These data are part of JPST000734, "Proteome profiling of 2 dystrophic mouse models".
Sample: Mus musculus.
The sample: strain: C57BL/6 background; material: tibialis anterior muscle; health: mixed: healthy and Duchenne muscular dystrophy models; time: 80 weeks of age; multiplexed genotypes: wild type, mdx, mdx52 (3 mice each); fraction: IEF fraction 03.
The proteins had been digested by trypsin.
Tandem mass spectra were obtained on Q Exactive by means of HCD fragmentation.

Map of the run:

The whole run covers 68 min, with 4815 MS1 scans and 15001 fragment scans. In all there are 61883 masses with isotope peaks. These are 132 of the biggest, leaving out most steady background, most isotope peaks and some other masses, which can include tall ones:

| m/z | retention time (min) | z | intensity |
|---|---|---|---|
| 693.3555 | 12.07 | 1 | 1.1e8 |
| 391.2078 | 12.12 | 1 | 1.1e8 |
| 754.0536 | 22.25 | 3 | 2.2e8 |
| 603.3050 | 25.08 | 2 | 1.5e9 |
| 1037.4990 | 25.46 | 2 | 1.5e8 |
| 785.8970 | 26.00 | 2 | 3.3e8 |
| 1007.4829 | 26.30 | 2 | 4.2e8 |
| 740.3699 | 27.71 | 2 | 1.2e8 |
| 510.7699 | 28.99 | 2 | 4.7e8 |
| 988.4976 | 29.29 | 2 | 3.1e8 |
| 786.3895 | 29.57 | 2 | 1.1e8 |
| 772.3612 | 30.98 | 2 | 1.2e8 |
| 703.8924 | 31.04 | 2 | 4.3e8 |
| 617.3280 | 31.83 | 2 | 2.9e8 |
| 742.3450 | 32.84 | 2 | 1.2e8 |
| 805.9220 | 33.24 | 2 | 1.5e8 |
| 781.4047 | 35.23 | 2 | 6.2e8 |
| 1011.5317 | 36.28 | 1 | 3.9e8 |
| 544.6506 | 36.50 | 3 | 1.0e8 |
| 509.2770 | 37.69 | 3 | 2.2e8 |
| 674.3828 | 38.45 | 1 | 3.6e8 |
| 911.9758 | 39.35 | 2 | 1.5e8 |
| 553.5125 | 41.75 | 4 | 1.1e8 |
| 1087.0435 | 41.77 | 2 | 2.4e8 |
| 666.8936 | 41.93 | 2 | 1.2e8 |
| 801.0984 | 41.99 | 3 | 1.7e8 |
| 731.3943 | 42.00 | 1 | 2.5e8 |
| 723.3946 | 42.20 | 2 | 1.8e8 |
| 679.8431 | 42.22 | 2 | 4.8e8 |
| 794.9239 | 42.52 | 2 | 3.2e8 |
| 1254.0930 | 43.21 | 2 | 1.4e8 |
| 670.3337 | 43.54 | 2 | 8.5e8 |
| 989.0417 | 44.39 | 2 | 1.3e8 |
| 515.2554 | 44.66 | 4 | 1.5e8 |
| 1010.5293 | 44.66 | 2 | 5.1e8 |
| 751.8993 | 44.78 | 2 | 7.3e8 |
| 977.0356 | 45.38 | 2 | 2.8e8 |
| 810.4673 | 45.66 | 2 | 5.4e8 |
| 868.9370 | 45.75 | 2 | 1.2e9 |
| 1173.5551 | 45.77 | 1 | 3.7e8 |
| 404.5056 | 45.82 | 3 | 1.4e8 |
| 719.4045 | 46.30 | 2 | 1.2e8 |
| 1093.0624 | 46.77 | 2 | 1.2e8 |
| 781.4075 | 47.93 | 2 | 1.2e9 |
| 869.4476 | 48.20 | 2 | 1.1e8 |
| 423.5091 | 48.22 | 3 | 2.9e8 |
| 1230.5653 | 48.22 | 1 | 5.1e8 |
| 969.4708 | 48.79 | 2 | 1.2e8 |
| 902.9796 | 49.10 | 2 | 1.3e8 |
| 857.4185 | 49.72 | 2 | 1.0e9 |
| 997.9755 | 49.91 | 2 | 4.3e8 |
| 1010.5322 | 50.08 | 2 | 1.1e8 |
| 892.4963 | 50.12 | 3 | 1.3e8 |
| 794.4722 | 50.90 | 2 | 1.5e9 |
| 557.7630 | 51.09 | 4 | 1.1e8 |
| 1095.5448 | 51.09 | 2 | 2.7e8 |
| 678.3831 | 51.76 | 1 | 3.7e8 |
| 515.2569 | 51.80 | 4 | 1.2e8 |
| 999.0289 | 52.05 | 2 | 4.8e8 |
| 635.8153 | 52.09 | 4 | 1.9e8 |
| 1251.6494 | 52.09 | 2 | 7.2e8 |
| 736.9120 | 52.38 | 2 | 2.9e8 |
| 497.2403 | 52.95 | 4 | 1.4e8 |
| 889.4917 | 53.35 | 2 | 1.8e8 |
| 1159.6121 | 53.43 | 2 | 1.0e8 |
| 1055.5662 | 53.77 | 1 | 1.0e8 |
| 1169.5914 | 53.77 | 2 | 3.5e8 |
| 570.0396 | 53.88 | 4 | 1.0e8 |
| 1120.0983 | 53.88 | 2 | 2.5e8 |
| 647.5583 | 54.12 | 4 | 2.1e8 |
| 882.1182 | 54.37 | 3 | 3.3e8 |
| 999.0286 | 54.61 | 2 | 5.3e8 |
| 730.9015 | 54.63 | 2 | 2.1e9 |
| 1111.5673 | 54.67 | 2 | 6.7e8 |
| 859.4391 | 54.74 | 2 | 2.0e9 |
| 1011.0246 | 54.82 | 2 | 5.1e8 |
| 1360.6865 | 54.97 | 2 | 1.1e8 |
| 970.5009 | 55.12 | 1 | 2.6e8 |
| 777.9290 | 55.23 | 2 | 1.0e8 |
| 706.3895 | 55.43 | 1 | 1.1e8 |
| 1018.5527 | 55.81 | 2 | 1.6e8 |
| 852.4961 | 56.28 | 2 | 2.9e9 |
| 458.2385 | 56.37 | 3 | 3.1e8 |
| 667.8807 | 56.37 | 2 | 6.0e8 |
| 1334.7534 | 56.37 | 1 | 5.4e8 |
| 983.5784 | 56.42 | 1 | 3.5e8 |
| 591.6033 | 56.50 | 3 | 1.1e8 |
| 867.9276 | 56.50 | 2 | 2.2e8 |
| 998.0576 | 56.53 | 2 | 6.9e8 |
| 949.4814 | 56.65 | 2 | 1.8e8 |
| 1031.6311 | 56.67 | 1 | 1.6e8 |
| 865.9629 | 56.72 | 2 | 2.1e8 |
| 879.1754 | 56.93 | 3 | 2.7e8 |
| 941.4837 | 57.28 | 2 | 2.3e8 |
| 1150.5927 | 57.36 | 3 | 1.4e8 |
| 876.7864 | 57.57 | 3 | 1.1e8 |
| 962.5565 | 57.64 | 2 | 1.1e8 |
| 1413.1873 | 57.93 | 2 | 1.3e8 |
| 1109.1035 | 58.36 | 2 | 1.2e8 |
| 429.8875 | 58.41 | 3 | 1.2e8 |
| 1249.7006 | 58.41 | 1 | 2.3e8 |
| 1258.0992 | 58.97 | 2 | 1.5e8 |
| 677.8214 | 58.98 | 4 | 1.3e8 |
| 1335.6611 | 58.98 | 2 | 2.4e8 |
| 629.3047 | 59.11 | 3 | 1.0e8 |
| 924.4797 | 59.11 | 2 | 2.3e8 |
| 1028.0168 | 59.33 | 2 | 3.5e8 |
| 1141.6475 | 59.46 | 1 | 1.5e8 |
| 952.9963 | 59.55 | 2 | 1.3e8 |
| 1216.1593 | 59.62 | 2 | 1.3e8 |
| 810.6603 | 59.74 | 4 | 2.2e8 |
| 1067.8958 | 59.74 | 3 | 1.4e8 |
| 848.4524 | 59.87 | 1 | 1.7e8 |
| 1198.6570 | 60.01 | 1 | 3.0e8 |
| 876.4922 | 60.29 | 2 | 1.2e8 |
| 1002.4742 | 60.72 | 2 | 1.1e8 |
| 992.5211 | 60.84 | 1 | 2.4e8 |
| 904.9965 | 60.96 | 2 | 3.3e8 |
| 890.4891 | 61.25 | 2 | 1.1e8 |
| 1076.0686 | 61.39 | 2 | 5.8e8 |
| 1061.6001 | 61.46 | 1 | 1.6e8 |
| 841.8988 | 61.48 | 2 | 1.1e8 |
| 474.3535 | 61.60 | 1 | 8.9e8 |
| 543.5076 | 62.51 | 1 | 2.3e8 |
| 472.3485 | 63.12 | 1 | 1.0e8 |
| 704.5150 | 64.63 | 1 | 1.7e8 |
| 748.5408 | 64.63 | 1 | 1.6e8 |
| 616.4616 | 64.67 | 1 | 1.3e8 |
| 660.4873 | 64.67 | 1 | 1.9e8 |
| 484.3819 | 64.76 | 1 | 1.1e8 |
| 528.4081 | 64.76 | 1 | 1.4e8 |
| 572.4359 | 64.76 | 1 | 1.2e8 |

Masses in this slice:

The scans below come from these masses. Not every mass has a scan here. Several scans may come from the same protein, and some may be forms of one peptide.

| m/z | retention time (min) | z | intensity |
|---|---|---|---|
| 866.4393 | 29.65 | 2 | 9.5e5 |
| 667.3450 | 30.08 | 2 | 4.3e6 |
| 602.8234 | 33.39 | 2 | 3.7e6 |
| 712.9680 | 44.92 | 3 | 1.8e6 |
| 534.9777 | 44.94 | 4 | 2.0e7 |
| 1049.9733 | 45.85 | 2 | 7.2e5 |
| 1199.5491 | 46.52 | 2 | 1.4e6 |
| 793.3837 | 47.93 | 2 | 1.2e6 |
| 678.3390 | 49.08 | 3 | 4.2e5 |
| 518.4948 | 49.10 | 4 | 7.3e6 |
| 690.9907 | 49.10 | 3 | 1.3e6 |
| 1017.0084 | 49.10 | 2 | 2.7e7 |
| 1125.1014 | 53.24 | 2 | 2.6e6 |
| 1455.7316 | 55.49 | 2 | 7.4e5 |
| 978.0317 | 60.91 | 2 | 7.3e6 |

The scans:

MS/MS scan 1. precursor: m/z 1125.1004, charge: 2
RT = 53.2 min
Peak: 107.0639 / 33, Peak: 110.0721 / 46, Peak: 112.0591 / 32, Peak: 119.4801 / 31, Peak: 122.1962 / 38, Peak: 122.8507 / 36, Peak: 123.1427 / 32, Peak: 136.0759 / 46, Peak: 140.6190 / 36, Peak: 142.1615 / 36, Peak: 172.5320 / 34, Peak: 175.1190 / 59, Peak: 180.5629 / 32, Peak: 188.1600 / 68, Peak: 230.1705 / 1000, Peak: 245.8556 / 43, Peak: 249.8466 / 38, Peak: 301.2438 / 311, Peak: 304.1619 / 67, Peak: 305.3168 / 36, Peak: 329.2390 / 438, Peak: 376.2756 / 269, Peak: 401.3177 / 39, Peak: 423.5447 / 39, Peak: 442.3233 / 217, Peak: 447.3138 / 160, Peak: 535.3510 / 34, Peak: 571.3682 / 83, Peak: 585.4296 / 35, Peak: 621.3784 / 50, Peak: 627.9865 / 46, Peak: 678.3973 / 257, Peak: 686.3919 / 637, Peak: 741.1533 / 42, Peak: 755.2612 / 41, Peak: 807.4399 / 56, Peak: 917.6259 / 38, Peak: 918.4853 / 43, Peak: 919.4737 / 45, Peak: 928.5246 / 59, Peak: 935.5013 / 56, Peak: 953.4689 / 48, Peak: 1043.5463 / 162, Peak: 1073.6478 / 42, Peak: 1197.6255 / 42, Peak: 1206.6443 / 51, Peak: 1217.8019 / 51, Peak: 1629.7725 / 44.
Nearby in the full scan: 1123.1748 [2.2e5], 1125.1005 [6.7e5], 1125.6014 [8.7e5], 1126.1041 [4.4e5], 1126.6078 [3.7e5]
Matched peaks:
y1	376.28
y2	447.31
y4	621.38
y5	678.40
y6	807.44
y7	935.50
y10	1206.64
b1	329.24
b2	442.32
b3	571.37
b4	686.39
b6	928.52
b7	1043.55
b9-H2O	1197.63
a1	301.24
cleaved tag	230.17
Best candidate: [+229.1629]-VIEDLEDTAVQEGSSAK[+229.1629]
Confidence in the match: high, 99%
Source protein: Obscurin (Obscn, A2AAJ9)

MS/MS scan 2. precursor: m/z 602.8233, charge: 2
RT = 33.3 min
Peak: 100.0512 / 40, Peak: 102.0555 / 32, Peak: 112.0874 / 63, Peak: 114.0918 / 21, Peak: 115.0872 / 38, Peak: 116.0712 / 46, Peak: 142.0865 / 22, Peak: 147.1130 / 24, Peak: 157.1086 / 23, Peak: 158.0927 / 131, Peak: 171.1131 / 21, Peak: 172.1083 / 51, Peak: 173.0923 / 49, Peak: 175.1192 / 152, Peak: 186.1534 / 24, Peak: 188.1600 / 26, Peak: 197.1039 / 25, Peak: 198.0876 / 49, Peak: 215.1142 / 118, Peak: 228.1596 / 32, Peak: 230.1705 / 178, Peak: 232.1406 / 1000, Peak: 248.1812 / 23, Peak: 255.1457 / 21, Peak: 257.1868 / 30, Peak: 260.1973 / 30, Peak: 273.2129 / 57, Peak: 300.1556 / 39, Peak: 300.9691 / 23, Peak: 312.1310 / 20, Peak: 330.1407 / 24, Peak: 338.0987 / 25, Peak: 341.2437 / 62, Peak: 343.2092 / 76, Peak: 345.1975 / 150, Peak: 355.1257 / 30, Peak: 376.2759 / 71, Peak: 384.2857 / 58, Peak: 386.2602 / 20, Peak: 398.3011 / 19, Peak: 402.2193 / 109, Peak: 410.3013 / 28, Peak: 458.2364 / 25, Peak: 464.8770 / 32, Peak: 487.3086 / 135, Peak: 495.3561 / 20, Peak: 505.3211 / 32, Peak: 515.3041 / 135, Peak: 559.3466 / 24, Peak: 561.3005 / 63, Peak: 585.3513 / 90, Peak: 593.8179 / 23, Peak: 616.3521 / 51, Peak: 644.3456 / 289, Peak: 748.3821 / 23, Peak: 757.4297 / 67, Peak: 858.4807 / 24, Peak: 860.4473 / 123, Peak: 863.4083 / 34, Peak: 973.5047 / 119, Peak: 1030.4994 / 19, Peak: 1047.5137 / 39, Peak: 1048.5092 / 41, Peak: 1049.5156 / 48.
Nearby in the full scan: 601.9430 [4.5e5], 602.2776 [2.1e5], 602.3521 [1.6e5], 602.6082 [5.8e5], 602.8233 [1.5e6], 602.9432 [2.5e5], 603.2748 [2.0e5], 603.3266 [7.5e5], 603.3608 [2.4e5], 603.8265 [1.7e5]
Matched peaks:
y1	175.12
y2	232.14
y5	561.30
y8	860.45
b1	345.20
b2	402.22
b3	515.30
b4	644.35
b5	757.43
b6	858.48
b7	973.50
y1-H2O	157.11
y1-NH3	158.09
y2-NH3	215.11
y3-NH3	330.14
a3	487.31
a4	616.35
p-H2O^2	593.82
int(GI)	171.11
int(GIE)	300.16
immonium E	102.06
immonium R-NH3	112.09
cleaved tag	230.17
Best candidate: [+229.1629]-DGIELTDGR
Confidence in the match: high, 99%
Source protein: Obscurin (Obscn, A2AAJ9)

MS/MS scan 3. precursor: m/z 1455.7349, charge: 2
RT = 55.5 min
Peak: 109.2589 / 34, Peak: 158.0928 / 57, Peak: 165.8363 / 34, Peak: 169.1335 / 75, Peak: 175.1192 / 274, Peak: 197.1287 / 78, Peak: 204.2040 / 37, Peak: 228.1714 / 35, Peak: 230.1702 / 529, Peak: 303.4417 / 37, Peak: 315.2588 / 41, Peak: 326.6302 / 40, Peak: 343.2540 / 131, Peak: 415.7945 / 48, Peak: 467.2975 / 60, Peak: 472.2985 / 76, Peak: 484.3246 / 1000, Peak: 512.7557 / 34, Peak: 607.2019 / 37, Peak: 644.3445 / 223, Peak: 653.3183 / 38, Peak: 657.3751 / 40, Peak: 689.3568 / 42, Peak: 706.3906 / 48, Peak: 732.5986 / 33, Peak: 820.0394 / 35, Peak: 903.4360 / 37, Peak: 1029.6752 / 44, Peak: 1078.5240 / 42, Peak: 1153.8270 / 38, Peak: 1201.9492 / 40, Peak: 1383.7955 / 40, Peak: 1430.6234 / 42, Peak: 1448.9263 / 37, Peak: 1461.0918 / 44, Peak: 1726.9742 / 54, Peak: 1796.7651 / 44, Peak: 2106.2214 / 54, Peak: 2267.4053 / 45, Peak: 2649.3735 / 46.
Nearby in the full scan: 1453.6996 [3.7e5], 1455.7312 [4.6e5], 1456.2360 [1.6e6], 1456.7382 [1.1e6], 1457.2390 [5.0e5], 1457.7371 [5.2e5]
Matched peaks:
y1	175.12
y4	484.32
b1	343.25
b2	472.30
b4	644.34
y1-NH3	158.09
y4-NH3	467.30
a1	315.26
int(PV-CO)	169.13
int(PV)	197.13
cleaved tag	230.17
Best candidate: [+229.1629]-LEGDM[+15.9949]ATIQVYEETSGVSVGDPVLR
Confidence in the match: low, 60%
Also possible: other, low, 40%
Source protein: V-type proton ATPase catalytic subunit A (Atp6v1a, P50516), if the peptide is right

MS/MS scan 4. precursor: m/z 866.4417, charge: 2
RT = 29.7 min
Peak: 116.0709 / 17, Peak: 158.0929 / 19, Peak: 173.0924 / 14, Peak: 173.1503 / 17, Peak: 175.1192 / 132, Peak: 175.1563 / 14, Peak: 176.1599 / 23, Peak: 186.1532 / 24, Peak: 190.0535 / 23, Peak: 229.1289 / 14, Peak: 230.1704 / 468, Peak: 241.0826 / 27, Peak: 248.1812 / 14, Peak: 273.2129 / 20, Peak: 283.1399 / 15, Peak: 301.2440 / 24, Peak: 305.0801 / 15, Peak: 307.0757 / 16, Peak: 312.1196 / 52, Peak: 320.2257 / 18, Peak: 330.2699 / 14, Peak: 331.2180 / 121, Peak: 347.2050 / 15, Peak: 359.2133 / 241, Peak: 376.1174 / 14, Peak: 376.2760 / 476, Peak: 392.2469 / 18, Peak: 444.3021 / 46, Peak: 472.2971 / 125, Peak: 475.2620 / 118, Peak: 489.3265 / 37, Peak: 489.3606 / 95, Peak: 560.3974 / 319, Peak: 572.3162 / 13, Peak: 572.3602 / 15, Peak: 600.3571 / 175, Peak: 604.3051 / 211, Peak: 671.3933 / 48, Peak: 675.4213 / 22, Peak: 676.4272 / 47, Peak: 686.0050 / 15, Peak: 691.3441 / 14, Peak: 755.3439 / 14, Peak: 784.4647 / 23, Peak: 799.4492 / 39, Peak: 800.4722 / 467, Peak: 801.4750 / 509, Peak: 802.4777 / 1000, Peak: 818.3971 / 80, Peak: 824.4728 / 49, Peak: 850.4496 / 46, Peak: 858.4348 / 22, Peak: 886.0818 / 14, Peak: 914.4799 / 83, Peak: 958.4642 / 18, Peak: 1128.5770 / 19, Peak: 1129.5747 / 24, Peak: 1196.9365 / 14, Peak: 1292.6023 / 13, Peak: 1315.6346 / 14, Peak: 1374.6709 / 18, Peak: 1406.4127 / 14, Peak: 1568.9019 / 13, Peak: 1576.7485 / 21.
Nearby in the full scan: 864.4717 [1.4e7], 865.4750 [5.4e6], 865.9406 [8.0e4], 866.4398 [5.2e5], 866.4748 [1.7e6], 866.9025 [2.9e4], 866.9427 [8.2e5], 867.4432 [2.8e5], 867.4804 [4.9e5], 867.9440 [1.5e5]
Matched peaks:
y1	175.12
y3	347.21
y5	475.26
y6	604.31
y8	818.40
b1	359.21
b2	472.30
b3	600.36
b4	671.39
b5	799.45
b6	914.48
b8	1128.58
y1-NH3	158.09
y2-NH3	229.13
a1	331.22
a2	444.30
a3	572.36
cleaved tag	230.17
b8 isotope	1129.57
Best candidate: [+229.1629]-ELQAQDVDEGATAR
Confidence in the match: high, 99%
Source protein: Obscurin (Obscn, A2AAJ9)

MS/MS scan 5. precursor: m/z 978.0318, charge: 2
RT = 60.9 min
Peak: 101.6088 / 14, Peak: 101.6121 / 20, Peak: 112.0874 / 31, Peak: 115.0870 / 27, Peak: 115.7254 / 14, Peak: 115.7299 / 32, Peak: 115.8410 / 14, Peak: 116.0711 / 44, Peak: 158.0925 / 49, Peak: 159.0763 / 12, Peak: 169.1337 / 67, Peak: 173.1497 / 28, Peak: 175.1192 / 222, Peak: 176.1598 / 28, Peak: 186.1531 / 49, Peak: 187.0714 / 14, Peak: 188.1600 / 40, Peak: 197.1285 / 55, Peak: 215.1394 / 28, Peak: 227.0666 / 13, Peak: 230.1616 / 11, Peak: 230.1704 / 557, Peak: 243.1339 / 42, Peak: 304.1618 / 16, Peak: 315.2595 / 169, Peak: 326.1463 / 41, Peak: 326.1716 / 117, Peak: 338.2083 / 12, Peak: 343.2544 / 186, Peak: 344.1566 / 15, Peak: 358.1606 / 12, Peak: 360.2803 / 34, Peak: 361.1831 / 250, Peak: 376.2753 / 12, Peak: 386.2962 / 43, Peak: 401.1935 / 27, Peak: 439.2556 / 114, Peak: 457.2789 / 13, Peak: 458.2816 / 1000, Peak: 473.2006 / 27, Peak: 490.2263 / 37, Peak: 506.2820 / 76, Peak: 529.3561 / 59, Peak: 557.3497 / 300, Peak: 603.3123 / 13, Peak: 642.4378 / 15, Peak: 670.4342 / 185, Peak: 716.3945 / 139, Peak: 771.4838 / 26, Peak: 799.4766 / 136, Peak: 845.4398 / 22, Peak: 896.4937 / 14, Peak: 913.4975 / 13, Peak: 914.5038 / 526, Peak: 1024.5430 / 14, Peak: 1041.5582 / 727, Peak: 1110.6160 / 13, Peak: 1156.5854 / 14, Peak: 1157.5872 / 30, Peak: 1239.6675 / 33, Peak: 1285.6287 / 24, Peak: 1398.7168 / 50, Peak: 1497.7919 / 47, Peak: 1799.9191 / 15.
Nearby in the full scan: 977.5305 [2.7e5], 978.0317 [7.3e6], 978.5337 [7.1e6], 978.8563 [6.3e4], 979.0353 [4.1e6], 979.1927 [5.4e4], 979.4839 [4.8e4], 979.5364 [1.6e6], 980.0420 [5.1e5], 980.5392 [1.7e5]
Matched peaks:
y1	175.12
y2	304.16
y3	361.18
y4	490.23
y5	603.31
y6	716.39
y7	845.44
y9	1041.56
y10	1156.59
y11	1285.63
y12	1398.72
y13	1497.79
b1	343.25
b2	458.28
b3	557.35
b4	670.43
b5	799.48
b6	914.50
b8	1110.62
b9	1239.67
y1-NH3	158.09
y3-NH3	344.16
y4-NH3	473.20
b6-H2O	896.49
a1	315.26
a3	529.36
a4	642.44
a5	771.48
int(EG-CO)	159.08
int(PV-CO)	169.13
int(EG)	187.07
int(PV)	197.13
int(LE-CO)	215.14
int(LE)	243.13
int(PVE)	326.17
int(LED)	358.16
int(PVEL)	439.26
immonium R-NH3	112.09
cleaved tag	230.17
Best candidate: [+229.1629]-LDVLEDPVELIEGER
Confidence in the match: high, 99%
Source protein: Calsequestrin-1 (Casq1, O09165)

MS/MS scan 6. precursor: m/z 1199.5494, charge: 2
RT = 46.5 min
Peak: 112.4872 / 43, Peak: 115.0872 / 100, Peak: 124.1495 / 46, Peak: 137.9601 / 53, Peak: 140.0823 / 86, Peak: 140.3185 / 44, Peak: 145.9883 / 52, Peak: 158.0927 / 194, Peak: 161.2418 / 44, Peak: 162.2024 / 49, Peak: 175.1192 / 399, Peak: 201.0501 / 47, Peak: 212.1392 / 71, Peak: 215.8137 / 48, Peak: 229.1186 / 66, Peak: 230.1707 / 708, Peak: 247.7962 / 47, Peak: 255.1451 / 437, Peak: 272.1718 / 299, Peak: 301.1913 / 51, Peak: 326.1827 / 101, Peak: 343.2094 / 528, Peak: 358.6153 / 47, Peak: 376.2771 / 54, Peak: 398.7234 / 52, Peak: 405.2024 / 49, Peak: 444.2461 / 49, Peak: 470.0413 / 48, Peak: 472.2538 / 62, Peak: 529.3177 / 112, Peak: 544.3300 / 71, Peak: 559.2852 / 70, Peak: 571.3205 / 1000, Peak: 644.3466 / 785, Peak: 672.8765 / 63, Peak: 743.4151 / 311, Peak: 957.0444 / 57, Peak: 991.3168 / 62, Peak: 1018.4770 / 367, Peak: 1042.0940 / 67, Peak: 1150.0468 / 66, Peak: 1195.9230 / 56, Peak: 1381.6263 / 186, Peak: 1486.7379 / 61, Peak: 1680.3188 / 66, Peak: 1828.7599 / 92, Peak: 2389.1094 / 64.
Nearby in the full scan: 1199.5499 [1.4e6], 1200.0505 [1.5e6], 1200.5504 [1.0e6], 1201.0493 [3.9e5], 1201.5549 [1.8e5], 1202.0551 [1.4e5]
Matched peaks:
y1	175.12
y2	272.17
y3	343.21
y4	472.25
y5	571.32
b2	529.32
b3	644.35
b4	743.42
b6	1018.48
y1-NH3	158.09
y2-NH3	255.15
y3-NH3	326.18
int(VE)	229.12
cleaved tag	230.17
Best candidate: [+229.1629]-AK[+100.0160]DVC[+57.0215]DSC[+57.0215]SFNVDVEAPR
Confidence in the match: fairly high, 90%
Source protein: Myosin-binding protein C, fast-type (Mybpc2, Q5XKE0)

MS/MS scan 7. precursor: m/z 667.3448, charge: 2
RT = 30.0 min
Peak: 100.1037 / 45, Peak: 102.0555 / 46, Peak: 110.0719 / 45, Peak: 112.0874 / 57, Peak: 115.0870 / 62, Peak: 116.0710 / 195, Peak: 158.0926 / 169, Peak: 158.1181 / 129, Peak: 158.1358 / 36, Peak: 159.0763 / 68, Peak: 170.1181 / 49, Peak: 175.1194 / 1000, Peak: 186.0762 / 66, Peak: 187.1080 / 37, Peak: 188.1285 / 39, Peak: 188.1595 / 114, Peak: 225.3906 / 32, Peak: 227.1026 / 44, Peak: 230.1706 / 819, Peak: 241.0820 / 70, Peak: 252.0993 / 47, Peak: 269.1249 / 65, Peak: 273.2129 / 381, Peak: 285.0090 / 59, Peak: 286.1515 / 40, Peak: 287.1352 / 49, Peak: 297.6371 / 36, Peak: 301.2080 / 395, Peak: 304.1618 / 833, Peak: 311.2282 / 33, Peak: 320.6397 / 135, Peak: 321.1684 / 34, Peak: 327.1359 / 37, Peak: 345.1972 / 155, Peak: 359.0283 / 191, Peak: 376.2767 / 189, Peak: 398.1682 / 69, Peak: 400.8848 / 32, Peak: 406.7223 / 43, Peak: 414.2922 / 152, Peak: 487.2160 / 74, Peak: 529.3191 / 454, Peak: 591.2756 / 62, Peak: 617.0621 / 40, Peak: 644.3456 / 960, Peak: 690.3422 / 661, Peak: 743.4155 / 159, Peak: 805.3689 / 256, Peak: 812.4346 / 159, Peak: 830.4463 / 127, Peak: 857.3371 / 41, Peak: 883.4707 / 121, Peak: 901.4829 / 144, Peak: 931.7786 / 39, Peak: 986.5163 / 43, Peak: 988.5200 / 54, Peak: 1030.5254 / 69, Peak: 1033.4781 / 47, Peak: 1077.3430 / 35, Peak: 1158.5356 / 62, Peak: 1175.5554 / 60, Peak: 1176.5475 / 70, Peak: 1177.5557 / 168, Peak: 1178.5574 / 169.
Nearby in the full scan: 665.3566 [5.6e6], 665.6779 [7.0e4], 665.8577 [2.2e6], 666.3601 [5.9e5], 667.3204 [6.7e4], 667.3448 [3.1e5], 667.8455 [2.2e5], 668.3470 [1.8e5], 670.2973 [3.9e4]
Matched peaks:
y1	175.12
y2	304.16
y5	591.28
y6	690.34
y7	805.37
y9	1033.48
b1	301.21
b2	414.29
b3	529.32
b4	644.35
b5	743.42
b6	830.45
b7	901.48
b8	1030.53
y1-NH3	158.09
y2-H2O	286.15
y2-NH3	287.14
y4-NH3	487.22
b6-H2O	812.43
b7-H2O	883.47
a1	273.21
int(SA)	159.08
int(VS)	187.11
immonium E	102.06
immonium R-NH3	112.09
cleaved tag	230.17
Best candidate: [+229.1629]-ALDDVSAEER
Confidence in the match: high, 99%
Source protein: Obscurin (Obscn, A2AAJ9)

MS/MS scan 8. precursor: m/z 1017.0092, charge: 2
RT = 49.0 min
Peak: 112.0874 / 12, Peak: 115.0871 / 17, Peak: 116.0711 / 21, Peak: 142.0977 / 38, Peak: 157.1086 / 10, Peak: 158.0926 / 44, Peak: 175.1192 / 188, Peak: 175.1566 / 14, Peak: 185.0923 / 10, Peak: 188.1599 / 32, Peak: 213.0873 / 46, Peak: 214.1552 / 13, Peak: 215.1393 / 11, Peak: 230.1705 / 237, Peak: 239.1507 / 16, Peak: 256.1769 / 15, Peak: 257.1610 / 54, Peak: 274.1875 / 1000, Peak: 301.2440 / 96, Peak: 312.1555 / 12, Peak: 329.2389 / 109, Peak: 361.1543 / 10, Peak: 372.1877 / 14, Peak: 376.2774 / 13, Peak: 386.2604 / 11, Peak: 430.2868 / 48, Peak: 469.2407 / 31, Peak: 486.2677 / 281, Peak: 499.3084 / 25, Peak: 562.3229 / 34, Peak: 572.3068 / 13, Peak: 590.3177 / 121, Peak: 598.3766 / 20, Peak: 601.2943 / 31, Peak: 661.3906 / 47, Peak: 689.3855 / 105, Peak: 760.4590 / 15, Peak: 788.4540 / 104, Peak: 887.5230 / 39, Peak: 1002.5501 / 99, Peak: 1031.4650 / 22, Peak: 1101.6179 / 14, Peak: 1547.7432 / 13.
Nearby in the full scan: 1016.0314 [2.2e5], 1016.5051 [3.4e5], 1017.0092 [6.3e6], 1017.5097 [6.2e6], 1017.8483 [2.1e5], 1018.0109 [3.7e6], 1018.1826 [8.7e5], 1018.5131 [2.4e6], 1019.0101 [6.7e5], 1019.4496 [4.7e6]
Matched peaks:
y1	175.12
y2	274.19
y4	486.27
y5	601.29
y9	1031.47
b1	329.24
b2	430.29
b3	590.32
b4	689.39
b5	788.45
b6	887.52
b7	1002.55
b8	1101.62
b12	1547.74
y1-H2O	157.11
y1-NH3	158.09
y2-H2O	256.18
y2-NH3	257.16
y3-NH3	372.19
y4-NH3	469.24
b3-H2O	572.31
a1	301.24
a3	562.32
a4	661.39
a5	760.46
int(DP-CO)	185.09
int(DP)	213.09
int(PDV)	312.16
int(TC[+57.0215]V)	361.15
immonium R-NH3	112.09
cleaved tag	230.17
Best candidate: [+229.1629]-VTC[+57.0215]VVVDVSEDDPDVR
Confidence in the match: high, 99%
Source protein: MAb 110 heavy chain (HC, A0A0F7QZE4)

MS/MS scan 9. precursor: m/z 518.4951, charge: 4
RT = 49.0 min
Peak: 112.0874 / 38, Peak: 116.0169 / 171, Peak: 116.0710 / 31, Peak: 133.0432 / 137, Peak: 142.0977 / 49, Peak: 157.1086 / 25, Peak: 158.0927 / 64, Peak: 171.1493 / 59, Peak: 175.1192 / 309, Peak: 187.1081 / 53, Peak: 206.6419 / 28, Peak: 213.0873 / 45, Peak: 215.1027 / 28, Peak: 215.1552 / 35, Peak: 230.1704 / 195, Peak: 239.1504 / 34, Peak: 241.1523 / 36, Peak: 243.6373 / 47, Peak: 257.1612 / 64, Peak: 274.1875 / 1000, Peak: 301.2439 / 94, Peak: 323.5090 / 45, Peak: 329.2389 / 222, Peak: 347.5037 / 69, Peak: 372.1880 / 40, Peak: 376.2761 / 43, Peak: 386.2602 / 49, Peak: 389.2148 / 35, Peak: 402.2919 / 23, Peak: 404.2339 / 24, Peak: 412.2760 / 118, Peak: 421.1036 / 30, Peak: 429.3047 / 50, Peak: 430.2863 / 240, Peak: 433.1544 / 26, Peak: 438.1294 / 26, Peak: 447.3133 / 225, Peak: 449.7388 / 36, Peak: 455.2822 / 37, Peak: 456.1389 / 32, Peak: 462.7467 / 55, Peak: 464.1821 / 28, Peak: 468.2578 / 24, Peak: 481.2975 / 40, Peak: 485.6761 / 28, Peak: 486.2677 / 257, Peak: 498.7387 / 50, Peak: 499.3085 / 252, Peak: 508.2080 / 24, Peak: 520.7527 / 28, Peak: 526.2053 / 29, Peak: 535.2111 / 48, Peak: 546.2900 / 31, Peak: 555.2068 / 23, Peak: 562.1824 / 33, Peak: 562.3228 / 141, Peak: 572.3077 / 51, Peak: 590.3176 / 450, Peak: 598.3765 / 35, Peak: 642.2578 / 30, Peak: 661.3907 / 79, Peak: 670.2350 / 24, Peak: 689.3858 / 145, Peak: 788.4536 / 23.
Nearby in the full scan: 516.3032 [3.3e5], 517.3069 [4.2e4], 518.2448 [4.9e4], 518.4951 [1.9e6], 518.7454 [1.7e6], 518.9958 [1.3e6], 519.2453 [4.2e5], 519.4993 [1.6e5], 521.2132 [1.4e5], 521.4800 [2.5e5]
Against scan 8, this peptide measures about 37.95 Da heavier. Shared peaks include that scan's b1, b2, b3, b4, b5, y1, y2 and y4.
Matched peaks:
y1	175.12
y2	274.19
y3	389.21
y4	486.27
y4^2	243.64
y8^2	485.68
y9^2	535.21
y11^2	642.26
b1	329.24
b2	430.29
b3	590.32
b4	689.39
b5	788.45
y1-H2O	157.11
y1-NH3	158.09
y2-NH3	257.16
y3-NH3	372.19
y4-H2O	468.26
y7-H2O^2	433.15
y9-H2O^2	526.21
b2-H2O	412.28
b3-H2O	572.31
a1	301.24
a2	402.29
a3	562.32
a4	661.39
int(VS)	187.11
int(DP)	213.09
int(VD)	215.10
immonium R-NH3	112.09
immonium C(cam)	133.04
cleaved tag	230.17
Best candidate: [+229.1629]-VTC[+57.0215]VVVDVSEDDPDVR and a calcium ion in place of two protons (+37.947 Da), position not fixed by the fragments
Confidence in the match: fairly high, 90%
Source protein: MAb 110 heavy chain (HC, A0A0F7QZE4)

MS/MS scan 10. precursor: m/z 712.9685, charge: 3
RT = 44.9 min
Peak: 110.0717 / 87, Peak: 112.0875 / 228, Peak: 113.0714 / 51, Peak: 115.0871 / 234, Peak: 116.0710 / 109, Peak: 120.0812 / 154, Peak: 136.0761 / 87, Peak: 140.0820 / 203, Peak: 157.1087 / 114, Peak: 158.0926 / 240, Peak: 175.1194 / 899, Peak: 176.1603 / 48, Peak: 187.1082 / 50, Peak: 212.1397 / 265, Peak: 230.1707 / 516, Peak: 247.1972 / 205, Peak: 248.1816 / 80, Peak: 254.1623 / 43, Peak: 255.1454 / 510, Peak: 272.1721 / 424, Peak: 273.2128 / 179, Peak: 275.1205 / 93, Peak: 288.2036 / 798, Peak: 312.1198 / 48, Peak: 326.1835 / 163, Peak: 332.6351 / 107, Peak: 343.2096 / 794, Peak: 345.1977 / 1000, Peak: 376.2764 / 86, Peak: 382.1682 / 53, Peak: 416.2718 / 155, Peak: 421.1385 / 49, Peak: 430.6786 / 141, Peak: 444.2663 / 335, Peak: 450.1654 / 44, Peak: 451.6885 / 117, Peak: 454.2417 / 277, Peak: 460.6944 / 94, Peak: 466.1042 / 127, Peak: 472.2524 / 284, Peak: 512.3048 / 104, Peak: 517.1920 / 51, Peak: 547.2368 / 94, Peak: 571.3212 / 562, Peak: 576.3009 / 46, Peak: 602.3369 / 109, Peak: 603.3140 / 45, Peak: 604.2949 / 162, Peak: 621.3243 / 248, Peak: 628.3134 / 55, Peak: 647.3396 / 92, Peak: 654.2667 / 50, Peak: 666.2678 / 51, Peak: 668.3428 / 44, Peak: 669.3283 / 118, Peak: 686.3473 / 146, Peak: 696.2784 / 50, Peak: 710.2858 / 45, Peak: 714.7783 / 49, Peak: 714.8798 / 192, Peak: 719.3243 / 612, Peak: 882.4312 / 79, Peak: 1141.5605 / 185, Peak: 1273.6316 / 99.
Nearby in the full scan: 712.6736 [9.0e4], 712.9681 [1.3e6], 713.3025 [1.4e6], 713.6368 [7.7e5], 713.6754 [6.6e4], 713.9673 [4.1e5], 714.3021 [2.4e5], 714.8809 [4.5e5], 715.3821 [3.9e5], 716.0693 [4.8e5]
Compared with scan 6, this peptide measures about 261.20 Da lighter. Shared peaks include that scan's y1, y2, y3, y4 and y5.
Matched peaks:
y1	175.12
y2	272.17
y3	343.21
y4	472.25
y5	571.32
y11^2	666.27
b1	345.20
b2	444.27
b3	604.29
b4	719.32
y1-H2O	157.11
y1-NH3	158.09
y2-H2O	254.16
y2-NH3	255.15
y3-NH3	326.18
y4-H2O	454.24
y8-NH3^2	460.69
a2	416.27
a3	576.30
immonium R-NH3	112.09
immonium F	120.08
cleaved tag	230.17
Best candidate: [+229.1629]-DVC[+57.0215]DSC[+57.0215]SFNVDVEAPR with a calcium ion in place of two protons (+37.947 Da); the site is not settled
Confidence in the match: fairly high, 90%
Source protein: Myosin-binding protein C, fast-type (Mybpc2, Q5XKE0)

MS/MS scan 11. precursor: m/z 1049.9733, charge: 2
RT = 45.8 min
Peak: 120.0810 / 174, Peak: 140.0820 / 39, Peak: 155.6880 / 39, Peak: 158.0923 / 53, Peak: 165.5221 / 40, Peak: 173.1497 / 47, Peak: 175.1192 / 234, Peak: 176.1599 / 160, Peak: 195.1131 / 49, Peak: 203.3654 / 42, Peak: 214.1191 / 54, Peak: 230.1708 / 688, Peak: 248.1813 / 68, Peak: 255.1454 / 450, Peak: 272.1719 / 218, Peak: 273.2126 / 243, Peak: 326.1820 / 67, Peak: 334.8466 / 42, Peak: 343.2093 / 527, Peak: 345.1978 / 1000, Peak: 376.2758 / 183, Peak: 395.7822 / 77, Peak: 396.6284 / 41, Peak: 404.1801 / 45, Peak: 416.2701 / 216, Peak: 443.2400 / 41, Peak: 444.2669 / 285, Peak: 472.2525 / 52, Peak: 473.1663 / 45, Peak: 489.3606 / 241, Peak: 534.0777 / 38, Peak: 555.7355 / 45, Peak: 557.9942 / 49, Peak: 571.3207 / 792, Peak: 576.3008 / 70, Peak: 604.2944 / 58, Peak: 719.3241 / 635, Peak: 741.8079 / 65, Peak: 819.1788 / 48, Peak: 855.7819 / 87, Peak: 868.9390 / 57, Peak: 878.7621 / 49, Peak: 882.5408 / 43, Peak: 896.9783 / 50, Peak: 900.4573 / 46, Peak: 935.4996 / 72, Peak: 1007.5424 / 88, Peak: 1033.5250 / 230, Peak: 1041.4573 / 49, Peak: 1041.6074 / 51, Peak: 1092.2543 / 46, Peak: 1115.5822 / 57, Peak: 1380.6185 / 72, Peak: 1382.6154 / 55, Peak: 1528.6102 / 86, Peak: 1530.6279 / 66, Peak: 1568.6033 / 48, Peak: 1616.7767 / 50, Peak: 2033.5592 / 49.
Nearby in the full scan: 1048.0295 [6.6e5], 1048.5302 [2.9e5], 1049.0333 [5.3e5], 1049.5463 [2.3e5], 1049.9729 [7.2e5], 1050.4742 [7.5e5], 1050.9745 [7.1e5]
Compared with scan 10, the neutral mass is about 37.95 Da lighter. Shared peaks include scan 10's b2, b3, b4, y1, y2, y3, y4 and y5.
Matched peaks:
y1	175.12
y2	272.17
y3	343.21
y4	472.25
y5	571.32
y12	1380.62
b1	345.20
b2	444.27
b3	604.29
b4	719.32
y1-NH3	158.09
y2-NH3	255.15
y3-NH3	326.18
a2	416.27
a3	576.30
p-NH3^2	1041.46
int(NV)	214.12
immonium F	120.08
cleaved tag	230.17
Best candidate: [+229.1629]-DVC[+57.0215]DSC[+57.0215]SFNVDVEAPR
Confidence in the match: high, 99%
Source protein: Myosin-binding protein C, fast-type (Mybpc2, Q5XKE0)

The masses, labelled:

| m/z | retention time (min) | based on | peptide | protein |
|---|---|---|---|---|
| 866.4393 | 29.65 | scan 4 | [+229.1629]-ELQAQDVDEGATAR | Obscn |
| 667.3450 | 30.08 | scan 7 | [+229.1629]-ALDDVSAEER | Obscn |
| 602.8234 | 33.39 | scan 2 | [+229.1629]-DGIELTDGR | Obscn |
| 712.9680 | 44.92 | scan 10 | [+229.1629]-DVC[+57.0215]DSC[+57.0215]SFNVDVEAPR, carrying a calcium ion in place of two protons (+37.947 Da) at an undetermined site | Mybpc2 |
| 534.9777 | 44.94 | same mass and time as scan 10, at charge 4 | [+229.1629]-DVC[+57.0215]DSC[+57.0215]SFNVDVEAPR and a calcium ion in place of two protons (+37.947 Da), position not fixed by the fragments | Mybpc2 |
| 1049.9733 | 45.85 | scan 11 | [+229.1629]-DVC[+57.0215]DSC[+57.0215]SFNVDVEAPR | Mybpc2 |
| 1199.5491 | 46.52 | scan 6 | [+229.1629]-AK[+100.0160]DVC[+57.0215]DSC[+57.0215]SFNVDVEAPR | Mybpc2 |
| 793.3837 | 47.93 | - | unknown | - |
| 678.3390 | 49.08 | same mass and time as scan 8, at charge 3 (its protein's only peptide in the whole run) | [+229.1629]-VTC[+57.0215]VVVDVSEDDPDVR | MAb 110 heavy chain (A0A0F7QZE4) (rests on one peptide) |
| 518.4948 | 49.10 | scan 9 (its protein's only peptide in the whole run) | [+229.1629]-VTC[+57.0215]VVVDVSEDDPDVR with a calcium ion in place of two protons (+37.947 Da) (unlocalised) | MAb 110 heavy chain (A0A0F7QZE4) (rests on one peptide) |
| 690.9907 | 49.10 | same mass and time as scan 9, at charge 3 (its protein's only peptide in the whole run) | [+229.1629]-VTC[+57.0215]VVVDVSEDDPDVR with a calcium ion in place of two protons (+37.947 Da); the site is not settled | MAb 110 heavy chain (A0A0F7QZE4) (rests on one peptide) |
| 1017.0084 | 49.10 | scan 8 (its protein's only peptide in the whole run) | [+229.1629]-VTC[+57.0215]VVVDVSEDDPDVR | MAb 110 heavy chain (A0A0F7QZE4) (rests on one peptide) |
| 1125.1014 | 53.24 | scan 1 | [+229.1629]-VIEDLEDTAVQEGSSAK[+229.1629] | Obscn |
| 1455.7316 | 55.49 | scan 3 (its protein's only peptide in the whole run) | [+229.1629]-LEGDM[+15.9949]ATIQVYEETSGVSVGDPVLR (uncertain) | Atp6v1a, if the peptide is right (rests on one peptide) |
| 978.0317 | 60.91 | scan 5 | [+229.1629]-LDVLEDPVELIEGER | Casq1 |

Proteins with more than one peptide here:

- Scans 1, 2, 4 and 7: 4 peptides of Obscurin (Obscn, A2AAJ9). These scans cover residues 3084-3093, 3439-3455, 4929-4942 and 5883-5891 of its 8886 residues.
- Scans 6, 10 and 11: 2 peptides of Myosin-binding protein C, fast-type (Mybpc2, Q5XKE0). These scans cover residues 136-153 of its 1136 residues.